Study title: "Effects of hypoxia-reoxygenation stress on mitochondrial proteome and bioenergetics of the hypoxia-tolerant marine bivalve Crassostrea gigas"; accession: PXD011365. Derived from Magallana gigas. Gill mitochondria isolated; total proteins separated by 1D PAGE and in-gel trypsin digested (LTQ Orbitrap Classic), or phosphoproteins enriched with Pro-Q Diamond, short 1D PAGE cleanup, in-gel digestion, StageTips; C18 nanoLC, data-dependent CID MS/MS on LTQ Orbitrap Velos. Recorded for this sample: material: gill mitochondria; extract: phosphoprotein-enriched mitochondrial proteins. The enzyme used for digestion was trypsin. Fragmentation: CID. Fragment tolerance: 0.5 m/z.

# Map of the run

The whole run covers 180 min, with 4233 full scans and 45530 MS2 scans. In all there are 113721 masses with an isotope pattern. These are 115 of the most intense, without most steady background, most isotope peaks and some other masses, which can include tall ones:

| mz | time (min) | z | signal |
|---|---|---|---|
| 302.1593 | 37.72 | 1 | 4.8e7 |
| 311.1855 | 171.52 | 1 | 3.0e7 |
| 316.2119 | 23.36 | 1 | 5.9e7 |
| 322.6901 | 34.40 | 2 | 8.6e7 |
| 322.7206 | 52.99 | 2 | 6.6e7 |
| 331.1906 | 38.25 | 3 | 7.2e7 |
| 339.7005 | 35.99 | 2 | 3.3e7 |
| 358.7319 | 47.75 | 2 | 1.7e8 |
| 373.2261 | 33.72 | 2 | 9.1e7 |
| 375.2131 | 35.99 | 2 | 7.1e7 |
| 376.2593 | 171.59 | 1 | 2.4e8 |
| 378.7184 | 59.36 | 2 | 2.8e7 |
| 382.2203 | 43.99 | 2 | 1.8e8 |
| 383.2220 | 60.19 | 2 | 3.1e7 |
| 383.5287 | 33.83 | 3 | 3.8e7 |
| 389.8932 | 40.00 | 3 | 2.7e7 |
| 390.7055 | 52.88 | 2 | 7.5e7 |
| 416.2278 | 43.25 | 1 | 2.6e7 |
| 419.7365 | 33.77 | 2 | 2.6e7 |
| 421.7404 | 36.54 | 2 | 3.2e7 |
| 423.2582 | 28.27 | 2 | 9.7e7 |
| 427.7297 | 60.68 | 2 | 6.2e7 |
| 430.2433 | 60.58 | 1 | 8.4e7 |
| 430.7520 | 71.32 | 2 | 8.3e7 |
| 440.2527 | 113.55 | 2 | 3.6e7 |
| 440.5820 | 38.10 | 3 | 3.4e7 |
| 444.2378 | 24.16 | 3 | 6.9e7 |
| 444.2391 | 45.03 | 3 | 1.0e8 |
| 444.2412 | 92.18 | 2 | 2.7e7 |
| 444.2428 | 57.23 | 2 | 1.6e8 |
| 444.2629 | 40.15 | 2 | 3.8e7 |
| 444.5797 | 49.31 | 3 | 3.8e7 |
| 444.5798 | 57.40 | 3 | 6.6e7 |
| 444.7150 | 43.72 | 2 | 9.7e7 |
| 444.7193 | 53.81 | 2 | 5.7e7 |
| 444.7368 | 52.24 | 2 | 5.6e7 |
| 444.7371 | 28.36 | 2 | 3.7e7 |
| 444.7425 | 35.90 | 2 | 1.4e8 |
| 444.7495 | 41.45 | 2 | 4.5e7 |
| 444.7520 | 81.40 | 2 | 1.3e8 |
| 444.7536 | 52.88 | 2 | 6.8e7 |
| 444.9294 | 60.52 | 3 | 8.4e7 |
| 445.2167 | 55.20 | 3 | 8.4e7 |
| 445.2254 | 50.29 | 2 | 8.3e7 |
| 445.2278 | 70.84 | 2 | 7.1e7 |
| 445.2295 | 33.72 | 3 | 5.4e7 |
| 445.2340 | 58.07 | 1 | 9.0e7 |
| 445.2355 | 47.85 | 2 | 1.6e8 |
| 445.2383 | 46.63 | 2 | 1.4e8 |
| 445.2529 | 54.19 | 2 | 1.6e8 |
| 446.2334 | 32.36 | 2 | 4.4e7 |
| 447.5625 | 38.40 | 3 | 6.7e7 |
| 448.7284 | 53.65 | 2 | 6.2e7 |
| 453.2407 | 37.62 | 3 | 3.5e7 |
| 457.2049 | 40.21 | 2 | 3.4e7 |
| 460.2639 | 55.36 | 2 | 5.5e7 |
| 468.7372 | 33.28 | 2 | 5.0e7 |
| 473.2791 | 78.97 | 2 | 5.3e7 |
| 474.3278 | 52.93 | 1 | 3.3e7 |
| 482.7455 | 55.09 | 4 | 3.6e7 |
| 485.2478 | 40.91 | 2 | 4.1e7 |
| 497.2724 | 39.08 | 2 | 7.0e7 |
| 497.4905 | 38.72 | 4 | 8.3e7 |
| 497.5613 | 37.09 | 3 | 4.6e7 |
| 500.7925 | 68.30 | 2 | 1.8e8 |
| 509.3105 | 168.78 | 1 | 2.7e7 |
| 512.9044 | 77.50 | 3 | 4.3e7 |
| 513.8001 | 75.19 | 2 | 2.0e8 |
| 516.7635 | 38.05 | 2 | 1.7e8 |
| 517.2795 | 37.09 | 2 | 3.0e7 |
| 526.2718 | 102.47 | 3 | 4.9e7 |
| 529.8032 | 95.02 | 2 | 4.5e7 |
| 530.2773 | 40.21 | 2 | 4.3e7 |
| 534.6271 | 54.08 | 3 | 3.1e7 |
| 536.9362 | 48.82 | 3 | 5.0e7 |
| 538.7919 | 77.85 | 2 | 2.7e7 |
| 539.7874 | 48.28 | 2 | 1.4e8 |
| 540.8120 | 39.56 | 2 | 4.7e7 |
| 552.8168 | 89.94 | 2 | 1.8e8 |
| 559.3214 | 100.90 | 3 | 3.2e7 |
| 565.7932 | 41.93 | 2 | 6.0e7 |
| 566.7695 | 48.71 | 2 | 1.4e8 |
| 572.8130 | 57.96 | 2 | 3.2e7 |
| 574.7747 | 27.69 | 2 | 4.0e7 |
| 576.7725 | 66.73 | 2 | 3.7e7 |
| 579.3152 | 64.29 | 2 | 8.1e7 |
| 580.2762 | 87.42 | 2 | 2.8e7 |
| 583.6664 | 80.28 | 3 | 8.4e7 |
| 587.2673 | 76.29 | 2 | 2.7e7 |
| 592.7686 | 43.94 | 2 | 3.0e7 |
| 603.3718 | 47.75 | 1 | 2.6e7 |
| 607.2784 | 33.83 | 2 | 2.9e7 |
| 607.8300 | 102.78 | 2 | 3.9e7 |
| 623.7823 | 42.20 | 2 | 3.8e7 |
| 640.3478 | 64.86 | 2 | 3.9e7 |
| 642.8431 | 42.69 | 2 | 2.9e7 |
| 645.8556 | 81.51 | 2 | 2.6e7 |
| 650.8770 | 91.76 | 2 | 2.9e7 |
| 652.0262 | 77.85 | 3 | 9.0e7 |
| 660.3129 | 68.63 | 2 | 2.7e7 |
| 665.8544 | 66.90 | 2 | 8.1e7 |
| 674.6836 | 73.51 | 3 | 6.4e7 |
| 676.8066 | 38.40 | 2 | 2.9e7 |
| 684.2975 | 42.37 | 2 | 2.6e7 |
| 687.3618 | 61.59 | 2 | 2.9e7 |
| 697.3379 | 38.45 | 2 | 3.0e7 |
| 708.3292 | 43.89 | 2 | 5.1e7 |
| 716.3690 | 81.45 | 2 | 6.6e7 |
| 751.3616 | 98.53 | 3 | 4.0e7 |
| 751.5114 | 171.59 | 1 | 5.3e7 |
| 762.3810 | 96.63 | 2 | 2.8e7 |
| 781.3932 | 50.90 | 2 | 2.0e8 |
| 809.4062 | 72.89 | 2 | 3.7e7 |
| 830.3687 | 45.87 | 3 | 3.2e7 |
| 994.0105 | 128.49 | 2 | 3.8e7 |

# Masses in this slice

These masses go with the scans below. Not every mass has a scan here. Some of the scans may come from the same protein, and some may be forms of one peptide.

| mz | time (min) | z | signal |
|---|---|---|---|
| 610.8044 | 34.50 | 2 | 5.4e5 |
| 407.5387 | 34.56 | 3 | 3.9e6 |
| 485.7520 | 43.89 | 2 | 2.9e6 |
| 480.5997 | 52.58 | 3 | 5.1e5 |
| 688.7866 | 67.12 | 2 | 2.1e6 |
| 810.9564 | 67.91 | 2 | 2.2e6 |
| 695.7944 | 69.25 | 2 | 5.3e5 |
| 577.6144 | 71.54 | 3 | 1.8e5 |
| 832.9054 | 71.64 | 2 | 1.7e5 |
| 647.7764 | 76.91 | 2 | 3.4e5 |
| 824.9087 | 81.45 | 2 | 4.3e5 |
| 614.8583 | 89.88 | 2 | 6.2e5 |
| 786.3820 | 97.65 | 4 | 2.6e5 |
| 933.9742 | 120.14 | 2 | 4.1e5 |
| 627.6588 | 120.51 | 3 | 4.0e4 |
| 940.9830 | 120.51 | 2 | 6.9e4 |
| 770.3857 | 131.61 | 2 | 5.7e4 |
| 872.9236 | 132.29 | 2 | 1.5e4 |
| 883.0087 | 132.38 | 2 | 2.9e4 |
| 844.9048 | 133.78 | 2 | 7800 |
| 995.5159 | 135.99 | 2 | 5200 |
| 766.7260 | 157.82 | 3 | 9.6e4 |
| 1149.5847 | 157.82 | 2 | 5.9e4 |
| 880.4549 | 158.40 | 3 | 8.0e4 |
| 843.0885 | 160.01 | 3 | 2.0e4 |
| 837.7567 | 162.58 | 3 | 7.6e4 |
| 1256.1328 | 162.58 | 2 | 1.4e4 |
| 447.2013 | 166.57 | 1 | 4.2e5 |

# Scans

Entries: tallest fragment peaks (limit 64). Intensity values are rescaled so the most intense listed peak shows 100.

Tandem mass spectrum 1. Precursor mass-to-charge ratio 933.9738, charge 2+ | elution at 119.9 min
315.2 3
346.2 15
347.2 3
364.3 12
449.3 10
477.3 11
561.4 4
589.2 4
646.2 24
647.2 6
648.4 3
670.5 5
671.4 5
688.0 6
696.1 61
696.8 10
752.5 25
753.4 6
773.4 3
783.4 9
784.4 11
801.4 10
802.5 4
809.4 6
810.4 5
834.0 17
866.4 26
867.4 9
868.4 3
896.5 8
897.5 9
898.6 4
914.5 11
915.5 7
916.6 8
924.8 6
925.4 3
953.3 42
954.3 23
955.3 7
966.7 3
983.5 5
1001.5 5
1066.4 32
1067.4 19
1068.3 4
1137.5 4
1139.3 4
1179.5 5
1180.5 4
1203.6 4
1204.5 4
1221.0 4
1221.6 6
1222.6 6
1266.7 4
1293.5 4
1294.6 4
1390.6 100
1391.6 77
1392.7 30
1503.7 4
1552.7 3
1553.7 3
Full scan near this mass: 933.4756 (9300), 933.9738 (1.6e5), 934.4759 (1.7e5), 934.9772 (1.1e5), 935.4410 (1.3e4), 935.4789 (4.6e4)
Fragment ions: 1390.6 y13, 1391.6 y13 iso1, 696.1 y13^2+, 953.3 y9, 1066.4 y10, 866.4 y8, 752.5 y14^2+, 646.2 y6, 954.3 y9 iso1, 1067.4 y10 iso1, 834.0 y15^2+, 346.2 b3-H2O, 364.3 b3, 477.3 b4, 784.4 b7-NH3, 914.5 b8, 801.4 b7, 449.3 a4, 897.5 b8-NH3, 867.4 y8 iso1, 783.4 b7-H2O, 896.5 b8-H2O, 915.5 b8 iso1, 809.4 y7, 1221.6 b11, 1001.5 b9, 671.4 b6-NH3, 983.5 b9-H2O, 1179.5 y11, 1204.5 b11-NH3, 802.5 b7 iso1, 589.2 y5, 898.6 b8-NH3 iso1, 1293.5 y12, 1294.6 y12 iso1, 1180.5 y11 iso1, 1503.7 y14, 1203.6 b11-H2O, 315.2 y3, 773.4 a7, 1552.7 b14, 1553.7 b14 iso1
Candidate: LSYLPNLLSGYGC[Carbamidomethyl]NPAK
Match confidence: firm, 99%

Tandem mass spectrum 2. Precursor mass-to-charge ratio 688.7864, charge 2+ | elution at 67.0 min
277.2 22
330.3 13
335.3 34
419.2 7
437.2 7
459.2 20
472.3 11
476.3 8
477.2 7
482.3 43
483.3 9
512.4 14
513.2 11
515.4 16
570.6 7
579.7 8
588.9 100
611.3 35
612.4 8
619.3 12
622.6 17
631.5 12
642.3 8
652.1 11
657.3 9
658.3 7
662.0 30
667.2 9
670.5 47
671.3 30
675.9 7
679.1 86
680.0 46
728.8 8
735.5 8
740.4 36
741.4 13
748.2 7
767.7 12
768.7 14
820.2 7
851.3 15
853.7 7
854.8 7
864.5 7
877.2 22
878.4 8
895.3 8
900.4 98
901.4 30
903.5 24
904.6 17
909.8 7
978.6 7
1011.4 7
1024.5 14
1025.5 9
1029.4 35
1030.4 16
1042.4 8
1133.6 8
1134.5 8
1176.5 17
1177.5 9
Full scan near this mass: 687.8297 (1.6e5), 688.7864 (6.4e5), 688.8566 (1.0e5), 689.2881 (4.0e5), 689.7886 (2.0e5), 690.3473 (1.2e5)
Fragment ions: 588.9 y9^2+, 900.4 y7, 482.3 y4, 740.4 y6, 1029.4 y8, 611.3 y5, 335.3 y3, 901.4 y7 iso1, 877.2 b7-H2O, 459.2 b4-H2O, 1176.5 y9, 1030.4 y8 iso1, 515.4 y8^2+, 1024.5 b8-H2O, 741.4 y6 iso1, 619.3 b5-H2O, 1025.5 b8-H2O iso1, 483.3 y4 iso1, 1177.5 y9 iso1, 612.4 y5 iso1, 895.3 b7, 1042.4 b8, 878.4 b7-H2O iso1, 748.2 b6-H2O, 1011.4 y8-H2O, 477.2 b4
Candidate: EAFEC[Carbamidomethyl]EEFSTK
Match confidence: firm, 99%

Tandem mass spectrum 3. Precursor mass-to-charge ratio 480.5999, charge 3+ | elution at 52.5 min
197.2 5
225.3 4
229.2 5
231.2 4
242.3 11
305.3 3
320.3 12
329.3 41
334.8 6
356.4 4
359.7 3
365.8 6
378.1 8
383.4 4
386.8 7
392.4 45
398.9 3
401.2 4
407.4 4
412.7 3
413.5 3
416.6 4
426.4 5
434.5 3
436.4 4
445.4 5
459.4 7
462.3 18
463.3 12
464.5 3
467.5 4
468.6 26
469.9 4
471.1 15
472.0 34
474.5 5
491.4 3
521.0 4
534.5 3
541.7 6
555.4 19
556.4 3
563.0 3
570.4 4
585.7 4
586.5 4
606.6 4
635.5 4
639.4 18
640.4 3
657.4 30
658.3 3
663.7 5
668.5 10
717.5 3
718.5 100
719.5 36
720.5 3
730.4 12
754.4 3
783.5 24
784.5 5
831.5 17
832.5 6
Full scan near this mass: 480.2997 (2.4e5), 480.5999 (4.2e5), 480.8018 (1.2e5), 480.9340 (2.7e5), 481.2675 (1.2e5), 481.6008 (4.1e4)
Fragment ions: 392.4 b7^2+, 329.3 y6^2+, 657.4 y6, 783.5 b7, 555.4 b5, 320.3 y6-H2O^2+, 242.3 a2, 668.5 b6, 459.4 y4, 386.8 y7^2+, 334.8 b6^2+, 784.5 b7 iso1, 426.4 b4, 231.2 y2-NH3, 658.3 y6 iso1, 491.4 b9^2+, 556.4 b5 iso1
Candidate: RLGVELDPTPNTK
Match confidence: tentative, 40%
Competing matches: RIGVELDPTPNTK - tentative, 40%
The sequence fits with Ile and with Leu.

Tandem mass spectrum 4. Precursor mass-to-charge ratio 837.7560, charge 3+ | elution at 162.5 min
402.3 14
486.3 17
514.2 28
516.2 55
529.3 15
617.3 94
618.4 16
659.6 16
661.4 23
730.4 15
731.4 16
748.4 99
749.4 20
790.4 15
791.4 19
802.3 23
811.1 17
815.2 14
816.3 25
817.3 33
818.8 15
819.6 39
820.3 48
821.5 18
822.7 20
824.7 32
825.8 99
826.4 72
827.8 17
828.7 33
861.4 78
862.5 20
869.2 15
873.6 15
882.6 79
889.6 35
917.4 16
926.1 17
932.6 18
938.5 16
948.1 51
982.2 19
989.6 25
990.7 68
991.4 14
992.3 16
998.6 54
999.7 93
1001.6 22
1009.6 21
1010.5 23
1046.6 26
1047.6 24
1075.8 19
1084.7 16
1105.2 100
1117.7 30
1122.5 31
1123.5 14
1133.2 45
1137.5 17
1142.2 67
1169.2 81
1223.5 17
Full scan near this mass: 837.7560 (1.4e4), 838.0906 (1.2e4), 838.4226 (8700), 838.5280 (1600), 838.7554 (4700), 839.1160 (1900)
Fragment ions: 1105.2 b20^2+, 825.8 b15^2+, 748.4 y6, 617.3 y5, 999.7 y17^2+, 1169.2 b21^2+, 882.6 b16^2+, 861.4 y7, 1142.2 y20^2+, 516.2 y4, 998.6 b18^2+, 948.1 b17^2+, 1122.5 b10, 514.2 b5, 1046.6 y9, 989.6 b18-H2O^2+, 661.4 b6, 749.4 y6 iso1, 862.5 y7 iso1, 932.6 y8, 926.1 y16^2+, 1223.5 b11, 1084.7 y19^2+, 731.4 y6-NH3, 938.5 b8, 618.4 y5 iso1, 869.2 y15^2+, 873.6 b16-H2O^2+, 790.4 b14^2+, 402.3 y3, 1123.5 b10 iso1, 991.4 b9-H2O
Candidate: DIDGLFNYALTLENAIMTNVQR
Match confidence: firm, 99%

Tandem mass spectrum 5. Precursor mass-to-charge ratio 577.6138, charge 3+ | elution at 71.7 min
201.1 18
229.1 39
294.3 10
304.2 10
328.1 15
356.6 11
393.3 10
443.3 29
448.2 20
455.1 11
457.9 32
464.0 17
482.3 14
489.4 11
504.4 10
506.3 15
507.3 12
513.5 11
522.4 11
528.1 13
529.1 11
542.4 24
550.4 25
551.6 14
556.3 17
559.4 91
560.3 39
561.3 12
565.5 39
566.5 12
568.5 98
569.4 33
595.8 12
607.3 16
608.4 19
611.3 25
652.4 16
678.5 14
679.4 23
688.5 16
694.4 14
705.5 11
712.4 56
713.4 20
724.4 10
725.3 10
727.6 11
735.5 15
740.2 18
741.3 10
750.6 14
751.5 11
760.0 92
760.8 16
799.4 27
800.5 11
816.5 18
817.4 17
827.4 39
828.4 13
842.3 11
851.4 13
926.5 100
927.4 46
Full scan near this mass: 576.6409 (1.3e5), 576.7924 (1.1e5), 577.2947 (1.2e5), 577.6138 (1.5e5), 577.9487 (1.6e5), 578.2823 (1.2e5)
Compared with scan 2, this peptide measures about 354.26 Da heavier. The peaks in common include scan 2's y4, y5 and y6.
Fragment ions: 760.0 y12^2+, 457.9 y7^2+, 611.3 y5, 740.2 y6, 816.5 y13^2+, 688.5 b6, 482.3 y4, 595.8 y9^2+, 522.4 y8^2+, 741.3 y6 iso1
Candidate: VLKEAFEC[Propionamide]EEFSTK
Match confidence: good, 90%

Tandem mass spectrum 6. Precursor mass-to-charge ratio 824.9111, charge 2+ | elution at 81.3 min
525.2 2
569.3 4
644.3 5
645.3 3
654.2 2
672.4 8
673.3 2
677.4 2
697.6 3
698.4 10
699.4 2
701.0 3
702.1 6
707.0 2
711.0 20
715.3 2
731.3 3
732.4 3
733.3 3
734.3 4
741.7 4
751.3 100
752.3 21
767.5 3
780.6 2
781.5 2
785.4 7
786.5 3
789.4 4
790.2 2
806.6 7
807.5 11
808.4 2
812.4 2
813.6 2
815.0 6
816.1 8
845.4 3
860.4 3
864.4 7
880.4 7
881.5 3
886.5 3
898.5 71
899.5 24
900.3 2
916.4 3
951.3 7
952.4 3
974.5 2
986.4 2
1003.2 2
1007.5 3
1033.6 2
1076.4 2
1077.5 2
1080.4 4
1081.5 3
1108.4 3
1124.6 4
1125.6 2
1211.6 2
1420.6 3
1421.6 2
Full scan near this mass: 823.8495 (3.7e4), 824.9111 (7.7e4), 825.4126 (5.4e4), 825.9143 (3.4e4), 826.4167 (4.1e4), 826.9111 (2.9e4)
Fragment ions: 751.3 y7, 898.5 b8, 899.5 b8 iso1, 752.3 y7 iso1, 698.4 b6, 816.1 p-H2O^2+, 880.4 b8-H2O, 864.4 y8, 951.3 y9, 785.4 b7, 1080.4 y10, 734.3 y7-NH3, 1124.6 b10, 569.3 b5, 733.3 y7-H2O, 952.4 y9 iso1, 786.5 b7 iso1, 767.5 b7-H2O, 1081.5 y10 iso1, 654.2 y6, 699.4 b6 iso1, 1125.6 b10 iso1, 1211.6 b11, 525.2 y5
Candidate: LLKDVESLPESNSSM
Match confidence: firm, 99%

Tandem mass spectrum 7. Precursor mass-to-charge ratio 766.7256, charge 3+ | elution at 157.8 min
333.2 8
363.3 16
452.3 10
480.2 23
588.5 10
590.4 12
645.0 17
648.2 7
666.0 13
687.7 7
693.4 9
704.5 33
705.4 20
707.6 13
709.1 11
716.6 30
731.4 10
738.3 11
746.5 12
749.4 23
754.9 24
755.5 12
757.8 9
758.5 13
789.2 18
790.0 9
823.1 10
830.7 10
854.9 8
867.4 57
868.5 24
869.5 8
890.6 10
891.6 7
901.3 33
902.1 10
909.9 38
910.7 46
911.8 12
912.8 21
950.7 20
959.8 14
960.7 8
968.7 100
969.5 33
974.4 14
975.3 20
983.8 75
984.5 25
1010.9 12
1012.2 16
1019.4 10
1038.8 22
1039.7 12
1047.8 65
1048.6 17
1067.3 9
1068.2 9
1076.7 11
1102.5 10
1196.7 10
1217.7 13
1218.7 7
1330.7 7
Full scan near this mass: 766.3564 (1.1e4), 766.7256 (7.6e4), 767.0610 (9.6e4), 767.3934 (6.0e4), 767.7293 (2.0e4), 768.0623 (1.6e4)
Fragment ions: 968.7 y8 or b18^2+, 983.8 y17^2+, 1047.8 y19^2+, 867.4 y7, 909.9 y16^2+, 901.3 y16-H2O^2+, 704.5 y6, 716.6 b14^2+, 868.5 y7 iso1, 480.2 b5, 789.2 b15-H2O^2+, 363.3 y3, 1012.2 b19^2+, 959.8 b18-H2O^2+, 666.0 b13^2+, 707.6 b14-H2O^2+, 1217.7 b12, 590.4 y5, 1076.7 b20^2+, 1019.4 y18^2+, 890.6 b9, 1196.7 y10, 333.2 b4, 891.6 b9 iso1, 1218.7 b12 iso1, 648.2 b7, 1330.7 b13
Candidate: GFGAFPALEVLDLTYNNLSEK
Match confidence: firm, 99%

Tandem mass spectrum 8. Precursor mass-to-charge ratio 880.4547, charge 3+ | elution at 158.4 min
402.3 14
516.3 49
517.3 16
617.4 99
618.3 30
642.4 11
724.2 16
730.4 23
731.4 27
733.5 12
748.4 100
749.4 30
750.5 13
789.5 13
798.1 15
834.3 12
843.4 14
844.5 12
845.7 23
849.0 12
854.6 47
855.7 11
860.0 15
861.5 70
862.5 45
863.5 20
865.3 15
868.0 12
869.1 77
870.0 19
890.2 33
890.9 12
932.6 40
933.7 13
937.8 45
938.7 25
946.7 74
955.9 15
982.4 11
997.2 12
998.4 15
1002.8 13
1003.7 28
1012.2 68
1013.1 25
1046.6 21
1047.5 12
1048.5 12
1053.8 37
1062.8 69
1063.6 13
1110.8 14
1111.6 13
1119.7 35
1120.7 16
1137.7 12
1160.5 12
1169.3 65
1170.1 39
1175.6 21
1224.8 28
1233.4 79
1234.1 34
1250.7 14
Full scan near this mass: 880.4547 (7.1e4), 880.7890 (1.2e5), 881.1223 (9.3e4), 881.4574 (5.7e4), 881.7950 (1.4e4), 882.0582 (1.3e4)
Against scan 4, this peptide measures about 128.10 Da heavier. Shared peaks include that scan's y3, y4, y5, y6, y7, y8, y9 and y15^2+. Moved by the same mass, divided by the ion's charge: that scan's b5 to 642.4 (b6 here), b6 to 789.5 (b7 here), b10 to 1250.7 (b11 here), b14^2+ to 854.6 (b15^2+ here), b15^2+ to 890.2 (b16^2+ here).
Fragment ions: 748.4 y6, 617.4 y5, 1233.4 b22^2+, 869.1 y15^2+, 946.7 b17^2+, 861.5 y7, 1062.8 b19^2+, 1012.2 b18^2+, 1169.3 b21^2+, 516.3 y4, 854.6 b15^2+, 862.5 y7 iso1, 932.6 y8, 1119.7 b20^2+, 890.2 b16^2+, 749.4 y6 iso1, 618.3 y5 iso1, 731.4 y6-NH3, 845.7 b15-H2O^2+, 730.4 y6-H2O, 1046.6 y9, 1175.6 y10, 517.3 y4 iso1, 402.3 y3, 1110.8 b20-H2O^2+, 1250.7 b11, 789.5 b7, 933.7 y8 iso1, 1047.5 y9 iso1, 642.4 b6
Candidate: KDIDGLFNYALTLENAIMTNVQR
Match confidence: firm, 99%

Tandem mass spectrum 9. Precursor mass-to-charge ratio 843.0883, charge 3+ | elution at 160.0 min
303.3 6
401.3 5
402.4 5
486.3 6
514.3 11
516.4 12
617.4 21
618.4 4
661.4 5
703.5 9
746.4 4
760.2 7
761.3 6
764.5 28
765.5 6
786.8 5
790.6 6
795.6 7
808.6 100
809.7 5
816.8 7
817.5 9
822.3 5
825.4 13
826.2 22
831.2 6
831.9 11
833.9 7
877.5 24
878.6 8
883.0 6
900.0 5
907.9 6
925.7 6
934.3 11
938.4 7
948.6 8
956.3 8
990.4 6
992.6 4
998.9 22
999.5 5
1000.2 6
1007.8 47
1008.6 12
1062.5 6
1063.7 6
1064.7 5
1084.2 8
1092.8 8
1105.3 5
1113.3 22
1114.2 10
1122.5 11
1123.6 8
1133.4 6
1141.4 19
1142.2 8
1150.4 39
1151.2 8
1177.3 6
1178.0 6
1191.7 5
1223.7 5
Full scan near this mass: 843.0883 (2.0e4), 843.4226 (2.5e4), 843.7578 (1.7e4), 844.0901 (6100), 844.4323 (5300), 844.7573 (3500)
Relative to scan 4, the neutral mass is about 16.00 Da heavier. Recurring here: scan 4's b5, b6, b10, b11, b14^2+, b15^2+, y4 and y5. Shifted by that mass, divided by the ion's charge: that scan's b20^2+ to 1113.3, b21^2+ to 1177.3, y6 to 764.5, y7 to 877.5, y8 to 948.6.
Fragment ions: 1007.8 y17^2+, 1150.4 y20^2+, 764.5 y6, 877.5 y7, 826.2 b15^2+, 1113.3 b20^2+, 617.4 y5, 516.4 y4, 514.3 b5, 1122.5 b10, 934.3 y16^2+, 703.5 y12^2+, 1092.8 y19^2+, 1123.6 b10 iso1, 878.6 y7 iso1, 948.6 y8, 760.2 y13^2+, 795.6 y14^2+, 1062.5 y9, 765.5 y6 iso1, 1177.3 b21^2+, 303.3 y2, 790.6 b14^2+, 486.3 a5, 661.4 b6, 401.3 b4, 1191.7 y10, 1223.7 b11, 618.4 y5 iso1, 746.4 y6-H2O
Candidate: DIDGLFNYALTLENAIM[Oxidation]TNVQR
Match confidence: firm, 99%

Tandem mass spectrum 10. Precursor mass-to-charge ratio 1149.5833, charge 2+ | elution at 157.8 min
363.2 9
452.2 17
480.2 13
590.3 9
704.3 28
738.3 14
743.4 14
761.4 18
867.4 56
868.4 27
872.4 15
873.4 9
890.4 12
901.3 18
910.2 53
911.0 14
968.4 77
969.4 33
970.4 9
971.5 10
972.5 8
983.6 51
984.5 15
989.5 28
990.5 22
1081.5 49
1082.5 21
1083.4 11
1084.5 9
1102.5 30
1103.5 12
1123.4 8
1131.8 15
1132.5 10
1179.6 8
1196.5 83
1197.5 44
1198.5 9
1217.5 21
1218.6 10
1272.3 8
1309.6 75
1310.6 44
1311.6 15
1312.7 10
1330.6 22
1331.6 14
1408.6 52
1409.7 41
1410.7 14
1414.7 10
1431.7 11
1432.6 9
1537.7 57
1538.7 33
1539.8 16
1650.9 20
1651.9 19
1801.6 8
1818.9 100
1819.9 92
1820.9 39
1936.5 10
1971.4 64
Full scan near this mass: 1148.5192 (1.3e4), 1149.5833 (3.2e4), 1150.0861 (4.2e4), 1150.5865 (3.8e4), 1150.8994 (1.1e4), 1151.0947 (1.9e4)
The same neutral mass as scan 7, in a different charge state and at about the same time. Shared peaks include scan 7's b13, y3, y5, y6, y7, y10, y16^2+ and y17^2+.
Fragment ions: 1818.9 y16, 1819.9 y16 iso1, 1196.5 y10, 968.4 y8, 1309.6 y11, 1537.7 y13, 867.4 y7, 910.2 y16^2+, 1408.6 y12, 983.6 y17^2+, 1081.5 y9, 1197.5 y10 iso1, 1310.6 y11 iso1, 1409.7 y12 iso1, 969.4 y8 iso1, 1538.7 y13 iso1, 1102.5 b11, 989.5 b10, 704.3 y6, 868.4 y7 iso1, 1330.6 b13, 990.5 b10 iso1, 1082.5 y9 iso1, 1217.5 b12, 1650.9 y14, 1651.9 y14 iso1, 761.4 b8, 452.2 a5, 872.4 b9-H2O, 743.4 b8-H2O, 1331.6 b13 iso1, 480.2 b5, 1103.5 b11 iso1, 890.4 b9, 1431.7 b14, 1218.6 b12 iso1, 971.5 b10-H2O, 873.4 b9-H2O iso1, 363.2 y3, 1432.6 b14 iso1, 590.3 y5, 1179.6 y10-NH3, 972.5 b10-H2O iso1
Candidate: GFGAFPALEVLDLTYNNLSEK
Match confidence: firm, 99%

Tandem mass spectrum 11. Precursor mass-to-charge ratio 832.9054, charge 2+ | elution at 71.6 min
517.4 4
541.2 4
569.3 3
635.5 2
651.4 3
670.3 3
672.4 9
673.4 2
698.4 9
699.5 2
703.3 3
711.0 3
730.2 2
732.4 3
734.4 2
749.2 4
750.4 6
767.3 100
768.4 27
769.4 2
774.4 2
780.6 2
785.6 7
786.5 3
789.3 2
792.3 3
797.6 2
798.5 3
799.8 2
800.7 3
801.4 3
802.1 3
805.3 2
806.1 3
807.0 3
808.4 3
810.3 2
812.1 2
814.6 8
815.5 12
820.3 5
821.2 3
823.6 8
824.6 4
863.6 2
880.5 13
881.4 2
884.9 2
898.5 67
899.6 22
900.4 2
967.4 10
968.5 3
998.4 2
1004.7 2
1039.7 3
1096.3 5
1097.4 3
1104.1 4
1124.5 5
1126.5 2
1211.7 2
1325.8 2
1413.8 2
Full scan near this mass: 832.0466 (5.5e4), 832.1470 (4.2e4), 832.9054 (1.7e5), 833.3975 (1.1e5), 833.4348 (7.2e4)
Compared with scan 6, the neutral mass is about 15.99 Da heavier. Shared peaks include scan 6's b5, b6, b7, b8 and b11. Moved by the same mass: that scan's y5 to 541.2, y6 to 670.3, y7 to 767.3, y8 to 880.5, y9 to 967.4.
Fragment ions: 767.3 y7, 898.5 b8, 768.4 y7 iso1, 899.6 b8 iso1, 880.5 y8, 967.4 y9, 698.4 b6, 785.6 b7, 541.2 y5, 749.2 y7-H2O, 786.5 b7 iso1, 569.3 b5, 968.5 y9 iso1, 670.3 y6, 1211.7 b11, 699.5 b6 iso1, 1325.8 b12
Candidate: LLKDVESLPESNSSM[Oxidation]
Match confidence: firm, 99%

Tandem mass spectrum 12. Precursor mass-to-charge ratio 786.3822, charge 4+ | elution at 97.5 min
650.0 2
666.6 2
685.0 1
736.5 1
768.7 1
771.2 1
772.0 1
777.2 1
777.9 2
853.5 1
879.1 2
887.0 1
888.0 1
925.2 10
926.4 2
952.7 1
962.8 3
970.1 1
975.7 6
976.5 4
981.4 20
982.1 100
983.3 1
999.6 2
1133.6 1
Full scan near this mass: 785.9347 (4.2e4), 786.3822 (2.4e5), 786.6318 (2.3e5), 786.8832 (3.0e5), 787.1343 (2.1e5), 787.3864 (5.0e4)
Fragment ions: 981.4 y28^3+, 879.1 b9, 999.6 b20-H2O^2+
Candidate: TVGINTGHVGTSDFTLEDGDRSFAVAQGYK
Match confidence: good, 90%

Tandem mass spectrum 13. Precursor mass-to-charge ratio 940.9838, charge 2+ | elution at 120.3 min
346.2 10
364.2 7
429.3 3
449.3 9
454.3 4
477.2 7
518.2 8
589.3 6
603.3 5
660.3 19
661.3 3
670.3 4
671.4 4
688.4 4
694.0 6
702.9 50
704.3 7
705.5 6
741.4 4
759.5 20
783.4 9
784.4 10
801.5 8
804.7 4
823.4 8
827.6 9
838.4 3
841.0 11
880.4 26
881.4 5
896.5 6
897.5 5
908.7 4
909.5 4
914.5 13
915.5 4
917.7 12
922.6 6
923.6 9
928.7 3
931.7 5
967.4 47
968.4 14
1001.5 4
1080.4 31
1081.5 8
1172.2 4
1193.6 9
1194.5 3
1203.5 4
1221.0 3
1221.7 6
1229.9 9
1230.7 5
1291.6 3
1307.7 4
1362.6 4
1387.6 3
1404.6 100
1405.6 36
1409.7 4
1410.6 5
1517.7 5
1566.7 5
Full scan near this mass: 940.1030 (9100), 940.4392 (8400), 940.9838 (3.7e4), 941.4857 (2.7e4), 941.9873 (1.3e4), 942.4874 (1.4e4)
Relative to scan 1, the neutral mass is about 14.02 Da heavier. The peaks in common include that scan's b3, b4, b7, b8, b9 and b11. Moved by the same mass: scan 1's b14 to 1566.7, y5 to 603.3, y6 to 660.3, y7 to 823.4, y8 to 880.4.
Fragment ions: 1404.6 y13, 702.9 y13^2+, 967.4 y9, 1405.6 y13 iso1, 1080.4 y10, 880.4 y8, 759.5 y14^2+, 660.3 y6, 968.4 y9 iso1, 914.5 b8, 841.0 y15^2+, 346.2 b3-H2O, 784.4 b7-NH3, 1193.6 y11, 449.3 a4, 783.4 b7-H2O, 1081.5 y10 iso1, 823.4 y7, 801.5 b7, 364.2 b3, 477.2 b4, 1221.7 b11, 896.5 b8-H2O, 881.4 y8 iso1, 1517.7 y14, 1566.7 b14, 603.3 y5, 1307.7 y12, 688.4 b6, 915.5 b8 iso1, 670.3 b6-H2O, 1001.5 b9, 429.3 y4, 1387.6 y13-NH3, 1194.5 y11 iso1, 661.3 y6 iso1
Candidate: LSYLPNLLSGYGC[Propionamide]NPAK
Match confidence: good, 90%

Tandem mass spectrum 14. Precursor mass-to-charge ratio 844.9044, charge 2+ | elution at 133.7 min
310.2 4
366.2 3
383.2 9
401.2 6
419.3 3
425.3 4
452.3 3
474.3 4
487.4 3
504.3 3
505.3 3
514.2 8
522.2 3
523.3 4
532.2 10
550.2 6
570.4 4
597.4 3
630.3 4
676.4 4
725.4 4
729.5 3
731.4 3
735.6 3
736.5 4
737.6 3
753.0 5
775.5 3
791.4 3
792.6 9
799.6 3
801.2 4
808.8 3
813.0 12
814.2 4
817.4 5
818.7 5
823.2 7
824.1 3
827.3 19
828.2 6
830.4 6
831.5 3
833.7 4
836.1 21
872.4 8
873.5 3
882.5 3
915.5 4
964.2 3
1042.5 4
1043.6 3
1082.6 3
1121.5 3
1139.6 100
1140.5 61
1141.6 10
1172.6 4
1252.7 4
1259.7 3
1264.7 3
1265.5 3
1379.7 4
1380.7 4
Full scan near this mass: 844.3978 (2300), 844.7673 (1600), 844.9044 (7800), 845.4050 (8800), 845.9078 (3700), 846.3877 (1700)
Fragment ions: 1139.6 y10, 1140.5 y10 iso1, 836.1 p-H2O^2+, 532.2 b5-H2O, 872.4 y7, 550.2 b5, 817.4 b8, 725.4 y6, 570.4 y10^2+, 1042.5 y9, 425.3 y3, 310.2 y2, 1380.7 b13 iso1, 1252.7 y11, 1379.7 b13, 873.5 y7 iso1, 1121.5 y10-H2O, 597.4 y5, 1264.7 b12, 419.3 b4-H2O, 1265.5 b12 iso1
Candidate: MSMSLPGLFQATN[Deamidated]YK
Match confidence: firm, 98%

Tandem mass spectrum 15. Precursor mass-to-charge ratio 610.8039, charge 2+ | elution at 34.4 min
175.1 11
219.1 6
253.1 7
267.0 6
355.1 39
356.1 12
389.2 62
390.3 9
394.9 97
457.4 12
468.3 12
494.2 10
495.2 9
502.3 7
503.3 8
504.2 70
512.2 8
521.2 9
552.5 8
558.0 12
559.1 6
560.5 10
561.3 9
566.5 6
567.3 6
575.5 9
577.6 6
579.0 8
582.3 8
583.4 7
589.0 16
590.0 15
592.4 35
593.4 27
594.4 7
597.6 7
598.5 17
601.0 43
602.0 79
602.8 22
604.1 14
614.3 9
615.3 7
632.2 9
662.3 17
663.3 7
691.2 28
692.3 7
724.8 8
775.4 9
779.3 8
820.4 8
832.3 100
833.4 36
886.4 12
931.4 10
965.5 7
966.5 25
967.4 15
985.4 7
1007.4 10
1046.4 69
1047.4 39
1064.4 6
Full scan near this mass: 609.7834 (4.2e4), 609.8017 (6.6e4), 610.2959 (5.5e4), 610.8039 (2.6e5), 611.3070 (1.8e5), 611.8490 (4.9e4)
Fragment ions: 832.3 b7, 394.9 y6^2+, 602.0 p-H2O^2+, 504.2 y4, 1046.4 b9, 389.2 y3, 1047.4 b9 iso1, 833.4 b7 iso1, 886.4 y7-NH3, 175.1 y1, 931.4 b8, 390.3 y3 iso1, 632.2 y5, 575.5 y9^2+, 985.4 y8-NH3, 219.1 b2
Candidate: AFVDRQDVDR
Match confidence: firm, 99%

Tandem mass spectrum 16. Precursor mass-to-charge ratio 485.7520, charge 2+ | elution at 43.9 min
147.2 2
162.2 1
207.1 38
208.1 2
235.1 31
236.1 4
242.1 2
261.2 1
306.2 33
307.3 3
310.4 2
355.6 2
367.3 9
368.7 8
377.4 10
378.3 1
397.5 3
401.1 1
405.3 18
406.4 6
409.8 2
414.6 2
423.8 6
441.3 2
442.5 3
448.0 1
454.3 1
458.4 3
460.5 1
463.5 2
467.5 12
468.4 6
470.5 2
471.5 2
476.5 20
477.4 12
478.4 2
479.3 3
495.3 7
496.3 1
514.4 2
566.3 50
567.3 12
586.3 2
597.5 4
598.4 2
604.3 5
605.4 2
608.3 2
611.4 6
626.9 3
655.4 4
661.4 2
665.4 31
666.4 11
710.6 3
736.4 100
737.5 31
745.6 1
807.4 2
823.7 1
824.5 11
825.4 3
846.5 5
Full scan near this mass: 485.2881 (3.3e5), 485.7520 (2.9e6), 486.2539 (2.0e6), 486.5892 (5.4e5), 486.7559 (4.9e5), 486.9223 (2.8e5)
Fragment ions: 736.4 y7, 566.3 y5, 207.1 a2, 306.2 b3, 235.1 b2, 665.4 y6, 737.5 y7 iso1, 405.3 b4, 567.3 y5 iso1, 666.4 y6 iso1, 824.5 b8, 377.4 a4, 367.3 y3, 368.7 y7^2+, 495.3 y4, 406.4 b4 iso1, 604.3 b6, 442.5 y8^2+, 458.4 b5-H2O, 825.4 b8 iso1, 586.3 b6-H2O, 661.4 b7, 147.2 y1, 605.4 b6 iso1, 496.3 y4 iso1
Candidate: SFAVAQGYK
Match confidence: firm, 99%

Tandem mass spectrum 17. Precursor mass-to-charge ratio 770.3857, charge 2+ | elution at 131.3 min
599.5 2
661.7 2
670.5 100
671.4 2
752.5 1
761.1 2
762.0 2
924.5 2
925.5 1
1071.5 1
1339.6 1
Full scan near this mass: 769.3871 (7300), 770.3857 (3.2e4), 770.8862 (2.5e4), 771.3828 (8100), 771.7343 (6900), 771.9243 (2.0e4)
Fragment ions: 670.5 y11^2+, 924.5 y7, 925.5 y7 iso1
Candidate: SLPGNFFC[Carbamidomethyl]LDTLR
Match confidence: good, 90%

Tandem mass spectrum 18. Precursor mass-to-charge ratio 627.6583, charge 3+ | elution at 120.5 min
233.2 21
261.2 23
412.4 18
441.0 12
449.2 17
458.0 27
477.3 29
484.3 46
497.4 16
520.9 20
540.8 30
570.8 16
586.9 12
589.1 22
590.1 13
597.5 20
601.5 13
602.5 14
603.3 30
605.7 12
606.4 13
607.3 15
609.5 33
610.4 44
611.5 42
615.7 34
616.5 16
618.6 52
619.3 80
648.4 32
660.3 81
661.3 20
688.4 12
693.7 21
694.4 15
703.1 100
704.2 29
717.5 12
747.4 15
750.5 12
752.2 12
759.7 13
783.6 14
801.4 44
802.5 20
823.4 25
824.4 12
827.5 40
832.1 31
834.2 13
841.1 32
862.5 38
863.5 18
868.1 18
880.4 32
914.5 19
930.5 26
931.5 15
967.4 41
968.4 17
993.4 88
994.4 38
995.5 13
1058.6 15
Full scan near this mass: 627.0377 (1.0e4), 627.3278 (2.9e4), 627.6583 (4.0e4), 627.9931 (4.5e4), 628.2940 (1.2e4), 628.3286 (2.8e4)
Same neutral mass as scan 13, at another charge and at about the same time. The peaks in common include scan 13's y5, y6, y7, y8, y9, y13^2+, y14^2+ and y15^2+.
Fragment ions: 703.1 y13^2+, 660.3 y6, 484.3 y9^2+, 801.4 b7, 967.4 y9, 880.4 y8, 841.1 y15^2+, 540.8 y10^2+, 603.3 y5, 477.3 b4, 458.0 b8^2+, 823.4 y7, 597.5 y11^2+, 802.5 b7 iso1, 661.3 y6 iso1, 520.9 b10-H2O^2+, 914.5 b8, 868.1 b16^2+, 968.4 y9 iso1, 1058.6 b10, 602.5 b11-H2O^2+, 759.7 y14^2+, 824.4 y7 iso1, 688.4 b6, 441.0 y8^2+, 750.5 y14-H2O^2+
Candidate: LSYLPNLLSGYGC[Propionamide]NPAK
Match confidence: fair, 70%

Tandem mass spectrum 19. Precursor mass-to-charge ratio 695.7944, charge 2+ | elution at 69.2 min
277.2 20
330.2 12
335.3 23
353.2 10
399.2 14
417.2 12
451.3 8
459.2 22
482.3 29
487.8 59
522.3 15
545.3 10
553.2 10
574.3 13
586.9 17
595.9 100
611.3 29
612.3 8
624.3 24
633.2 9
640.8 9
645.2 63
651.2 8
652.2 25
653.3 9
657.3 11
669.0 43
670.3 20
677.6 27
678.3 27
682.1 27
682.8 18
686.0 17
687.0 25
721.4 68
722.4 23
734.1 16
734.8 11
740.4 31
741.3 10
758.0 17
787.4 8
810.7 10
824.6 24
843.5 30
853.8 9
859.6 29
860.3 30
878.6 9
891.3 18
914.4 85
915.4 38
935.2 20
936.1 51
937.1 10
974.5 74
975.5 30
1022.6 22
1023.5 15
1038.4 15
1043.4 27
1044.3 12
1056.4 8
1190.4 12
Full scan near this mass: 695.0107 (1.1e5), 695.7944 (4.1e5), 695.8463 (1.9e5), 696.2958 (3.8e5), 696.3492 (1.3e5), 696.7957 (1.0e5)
Against scan 2, this peptide measures about 14.02 Da heavier. Recurring here: that scan's y3, y4, y5 and y6. Moved by the same mass, divided by the ion's charge: that scan's b8 to 1056.4, y7 to 914.4, y8 to 1043.4, y8^2+ to 522.3, y9 to 1190.4.
Fragment ions: 595.9 y9^2+, 914.4 y7, 915.4 y7 iso1, 740.4 y6, 482.3 y4, 611.3 y5, 1043.4 y8, 687.0 p-H2O^2+, 335.3 y3, 459.2 b4-H2O, 891.3 b7-H2O, 522.3 y8^2+, 1038.4 b8-H2O, 1190.4 y9, 1044.3 y8 iso1, 330.2 b3-H2O, 741.3 y6 iso1, 633.2 b5-H2O, 612.3 y5 iso1, 651.2 b5, 1056.4 b8
Candidate: EAFEC[Propionamide]EEFSTK
Match confidence: fair, 75%

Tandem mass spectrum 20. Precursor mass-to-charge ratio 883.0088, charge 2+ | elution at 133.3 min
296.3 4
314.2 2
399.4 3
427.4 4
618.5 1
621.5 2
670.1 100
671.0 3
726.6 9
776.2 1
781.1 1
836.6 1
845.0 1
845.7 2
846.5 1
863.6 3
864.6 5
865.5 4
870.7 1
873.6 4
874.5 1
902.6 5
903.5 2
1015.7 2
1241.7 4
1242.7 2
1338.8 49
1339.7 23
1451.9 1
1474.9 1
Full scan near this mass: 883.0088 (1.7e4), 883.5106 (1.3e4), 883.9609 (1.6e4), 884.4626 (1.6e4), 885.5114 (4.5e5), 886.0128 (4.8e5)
Fragment ions: 670.1 y13^2+, 1338.8 y13, 1339.7 y13 iso1, 726.6 y14^2+, 1241.7 y12, 296.3 b3-H2O, 427.4 b4, 863.6 b8, 399.4 a4, 314.2 b3, 1242.7 y12 iso1, 621.5 b6, 1474.9 b14, 618.5 y6
Candidate: LTVLPPEIGNLDLVGSK
Match confidence: firm, 99%

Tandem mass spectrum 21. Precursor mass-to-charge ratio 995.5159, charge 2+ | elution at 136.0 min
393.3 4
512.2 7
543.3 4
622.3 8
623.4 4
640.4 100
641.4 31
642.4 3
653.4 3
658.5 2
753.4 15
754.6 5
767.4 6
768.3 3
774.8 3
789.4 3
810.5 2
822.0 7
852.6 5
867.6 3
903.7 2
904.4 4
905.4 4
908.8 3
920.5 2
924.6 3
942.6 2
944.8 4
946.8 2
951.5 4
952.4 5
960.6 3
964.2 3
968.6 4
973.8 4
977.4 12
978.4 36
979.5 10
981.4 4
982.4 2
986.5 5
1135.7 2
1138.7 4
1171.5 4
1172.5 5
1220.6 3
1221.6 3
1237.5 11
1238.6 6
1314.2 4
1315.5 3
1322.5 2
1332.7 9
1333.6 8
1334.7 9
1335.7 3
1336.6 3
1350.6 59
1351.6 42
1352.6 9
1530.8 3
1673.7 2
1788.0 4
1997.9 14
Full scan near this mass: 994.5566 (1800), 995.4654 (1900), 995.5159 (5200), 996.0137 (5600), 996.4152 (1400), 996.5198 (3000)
Fragment ions: 640.4 y6, 1350.6 b12, 1351.6 b12 iso1, 641.4 y6 iso1, 753.4 y7, 1237.5 b11, 1332.7 b12-H2O, 622.3 y6-H2O or y11^2+, 822.0 y15^2+, 1238.6 b11 iso1, 986.5 p-H2O^2+, 852.6 y8, 754.6 y7 iso1, 543.3 y5, 1220.6 b11-NH3, 1673.7 b15
Candidate: ALYLGDNDFEVLPPEIGK
Match confidence: firm, 99%

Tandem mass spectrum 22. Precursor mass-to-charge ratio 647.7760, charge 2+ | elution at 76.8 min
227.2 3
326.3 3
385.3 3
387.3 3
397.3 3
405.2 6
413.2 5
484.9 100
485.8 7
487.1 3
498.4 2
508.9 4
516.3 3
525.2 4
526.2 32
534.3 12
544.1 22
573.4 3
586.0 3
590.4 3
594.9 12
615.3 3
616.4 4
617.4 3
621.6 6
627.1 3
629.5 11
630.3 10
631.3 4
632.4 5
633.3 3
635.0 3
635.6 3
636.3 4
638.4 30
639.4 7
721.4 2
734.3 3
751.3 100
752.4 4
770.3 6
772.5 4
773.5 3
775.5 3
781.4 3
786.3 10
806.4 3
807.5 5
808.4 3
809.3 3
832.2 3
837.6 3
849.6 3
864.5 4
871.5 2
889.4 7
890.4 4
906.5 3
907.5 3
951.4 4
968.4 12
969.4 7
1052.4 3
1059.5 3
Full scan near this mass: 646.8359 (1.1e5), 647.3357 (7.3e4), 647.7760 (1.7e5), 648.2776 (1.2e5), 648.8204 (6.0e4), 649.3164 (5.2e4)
Against scan 6, the neutral mass is about 354.27 Da lighter. Shared peaks include that scan's y5, y7, y8 and y9. Shifted by that mass: that scan's b8 to 544.1 (b5 here), b10 to 770.3 (b7 here).
Fragment ions: 751.3 y7, 526.2 b5-H2O, 638.4 p-H2O^2+, 544.1 b5, 770.3 b7, 413.2 b4-H2O, 864.5 y8, 525.2 y5, 636.3 y6-H2O, 951.4 y9, 734.3 y7-NH3, 516.3 a5
Candidate: DVESLPESNSSM
Match confidence: good, 90%

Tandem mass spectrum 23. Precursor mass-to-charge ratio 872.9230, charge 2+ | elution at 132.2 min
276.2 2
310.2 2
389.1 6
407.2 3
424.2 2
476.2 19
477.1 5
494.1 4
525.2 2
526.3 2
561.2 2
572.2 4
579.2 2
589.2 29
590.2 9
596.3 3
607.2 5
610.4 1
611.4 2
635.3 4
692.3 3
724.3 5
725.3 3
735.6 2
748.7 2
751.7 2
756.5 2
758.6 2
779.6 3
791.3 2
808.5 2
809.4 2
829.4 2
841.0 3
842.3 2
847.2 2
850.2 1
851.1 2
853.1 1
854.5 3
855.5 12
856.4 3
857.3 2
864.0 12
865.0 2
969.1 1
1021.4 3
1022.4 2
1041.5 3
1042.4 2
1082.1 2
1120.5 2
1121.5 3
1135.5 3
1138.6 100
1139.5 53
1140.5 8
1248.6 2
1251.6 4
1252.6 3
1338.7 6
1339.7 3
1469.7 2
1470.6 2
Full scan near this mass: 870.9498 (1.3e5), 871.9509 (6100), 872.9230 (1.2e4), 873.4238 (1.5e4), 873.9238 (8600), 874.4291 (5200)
Fragment ions: 1138.6 y10, 1139.5 y10 iso1, 589.2 b5-H2O, 476.2 b4-H2O, 864.0 p-H2O^2+, 590.2 b5-H2O iso1, 1338.7 y12, 389.1 b3-H2O, 724.3 y6, 607.2 b5, 494.1 b4, 1251.6 y11, 596.3 y5, 1041.5 y9, 1021.4 b9, 1339.7 y12 iso1, 1252.6 y11 iso1, 276.2 b2, 1120.5 y10-H2O, 1042.4 y9 iso1, 525.2 y4, 424.2 y3, 1022.4 b9 iso1
Candidate: [Carbamidomethyl]-MSMSLPGLFQATNYK
Match confidence: fair, 65%

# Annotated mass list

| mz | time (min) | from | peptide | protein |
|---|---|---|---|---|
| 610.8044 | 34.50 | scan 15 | AFVDRQDVDR | EF-hand domain-containing protein (A0A8W8MDN1) |
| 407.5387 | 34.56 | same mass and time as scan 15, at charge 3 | AFVDRQDVDR | EF-hand domain-containing protein (A0A8W8MDN1) |
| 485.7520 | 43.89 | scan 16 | SFAVAQGYK | EF-hand domain-containing protein (A0A8W8MDN1) |
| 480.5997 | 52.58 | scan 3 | RLGVELDPTPNTK (only a guess) | EF-hand domain-containing protein (A0A8W8MDN1), if the peptide is right |
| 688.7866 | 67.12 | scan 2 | EAFEC[Carbamidomethyl]EEFSTK | EF-hand domain-containing protein (A0A8W8MDN1) |
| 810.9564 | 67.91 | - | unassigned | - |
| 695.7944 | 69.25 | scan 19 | EAFEC[Propionamide]EEFSTK (uncertain) | EF-hand domain-containing protein (A0A8W8MDN1), if the peptide is right |
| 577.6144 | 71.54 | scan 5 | VLKEAFEC[Propionamide]EEFSTK | EF-hand domain-containing protein (A0A8W8MDN1) |
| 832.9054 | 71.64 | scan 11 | LLKDVESLPESNSSM[Oxidation] | EF-hand domain-containing protein (A0A8W8MDN1) |
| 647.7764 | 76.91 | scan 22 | DVESLPESNSSM | EF-hand domain-containing protein (A0A8W8MDN1) |
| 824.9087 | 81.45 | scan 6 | LLKDVESLPESNSSM | EF-hand domain-containing protein (A0A8W8MDN1) |
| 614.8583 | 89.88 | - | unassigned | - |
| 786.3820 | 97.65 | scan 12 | TVGINTGHVGTSDFTLEDGDRSFAVAQGYK | EF-hand domain-containing protein (A0A8W8MDN1) |
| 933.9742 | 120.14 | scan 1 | LSYLPNLLSGYGC[Carbamidomethyl]NPAK | EF-hand domain-containing protein (A0A8W8MDN1) |
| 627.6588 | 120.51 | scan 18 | LSYLPNLLSGYGC[Propionamide]NPAK (uncertain) | EF-hand domain-containing protein (A0A8W8MDN1), if the peptide is right |
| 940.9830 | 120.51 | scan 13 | LSYLPNLLSGYGC[Propionamide]NPAK | EF-hand domain-containing protein (A0A8W8MDN1) |
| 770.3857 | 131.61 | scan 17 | SLPGNFFC[Carbamidomethyl]LDTLR | Ras suppressor protein 1 (K1Q3C4) |
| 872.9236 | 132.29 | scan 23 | [Carbamidomethyl]-MSMSLPGLFQATNYK (uncertain) | EF-hand domain-containing protein (A0A8W8MDN1), if the peptide is right |
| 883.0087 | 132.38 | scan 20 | LTVLPPEIGNLDLVGSK | Ras suppressor protein 1 (K1Q3C4) |
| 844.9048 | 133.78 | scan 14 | MSMSLPGLFQATN[Deamidated]YK | EF-hand domain-containing protein (A0A8W8MDN1) |
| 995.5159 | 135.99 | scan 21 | ALYLGDNDFEVLPPEIGK | Ras suppressor protein 1 (K1Q3C4) |
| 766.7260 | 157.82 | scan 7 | GFGAFPALEVLDLTYNNLSEK | Ras suppressor protein 1 (K1Q3C4) |
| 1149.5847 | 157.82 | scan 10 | GFGAFPALEVLDLTYNNLSEK | Ras suppressor protein 1 (K1Q3C4) |
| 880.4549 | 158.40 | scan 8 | KDIDGLFNYALTLENAIMTNVQR | EF-hand domain-containing protein (A0A8W8MDN1) |
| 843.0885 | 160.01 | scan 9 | DIDGLFNYALTLENAIM[Oxidation]TNVQR | EF-hand domain-containing protein (A0A8W8MDN1) |
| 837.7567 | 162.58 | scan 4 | DIDGLFNYALTLENAIMTNVQR | EF-hand domain-containing protein (A0A8W8MDN1) |
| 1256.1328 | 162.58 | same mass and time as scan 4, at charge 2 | DIDGLFNYALTLENAIMTNVQR | EF-hand domain-containing protein (A0A8W8MDN1) |
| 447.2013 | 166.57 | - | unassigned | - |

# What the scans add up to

- Scans 1, 2, 4, 5, 6, 8, 9, 11, 12, 13, 14, 15, 16 and 22: 11 peptides of EF-hand domain-containing protein (A0A8W8MDN1, Magallana gigas). These scans cover residues 10-26, 89-103, 249-262, 315-377 and 391-405 of its 405 residues. Scans 3, 18, 19 and 23 may belong here too.
- Scans 7, 10, 17, 20 and 21: 4 peptides of Ras suppressor protein 1 (CGI_10002587, K1Q3C4, Magallana gigas). These scans cover residues 107-158 and 195-211 of its 274 residues.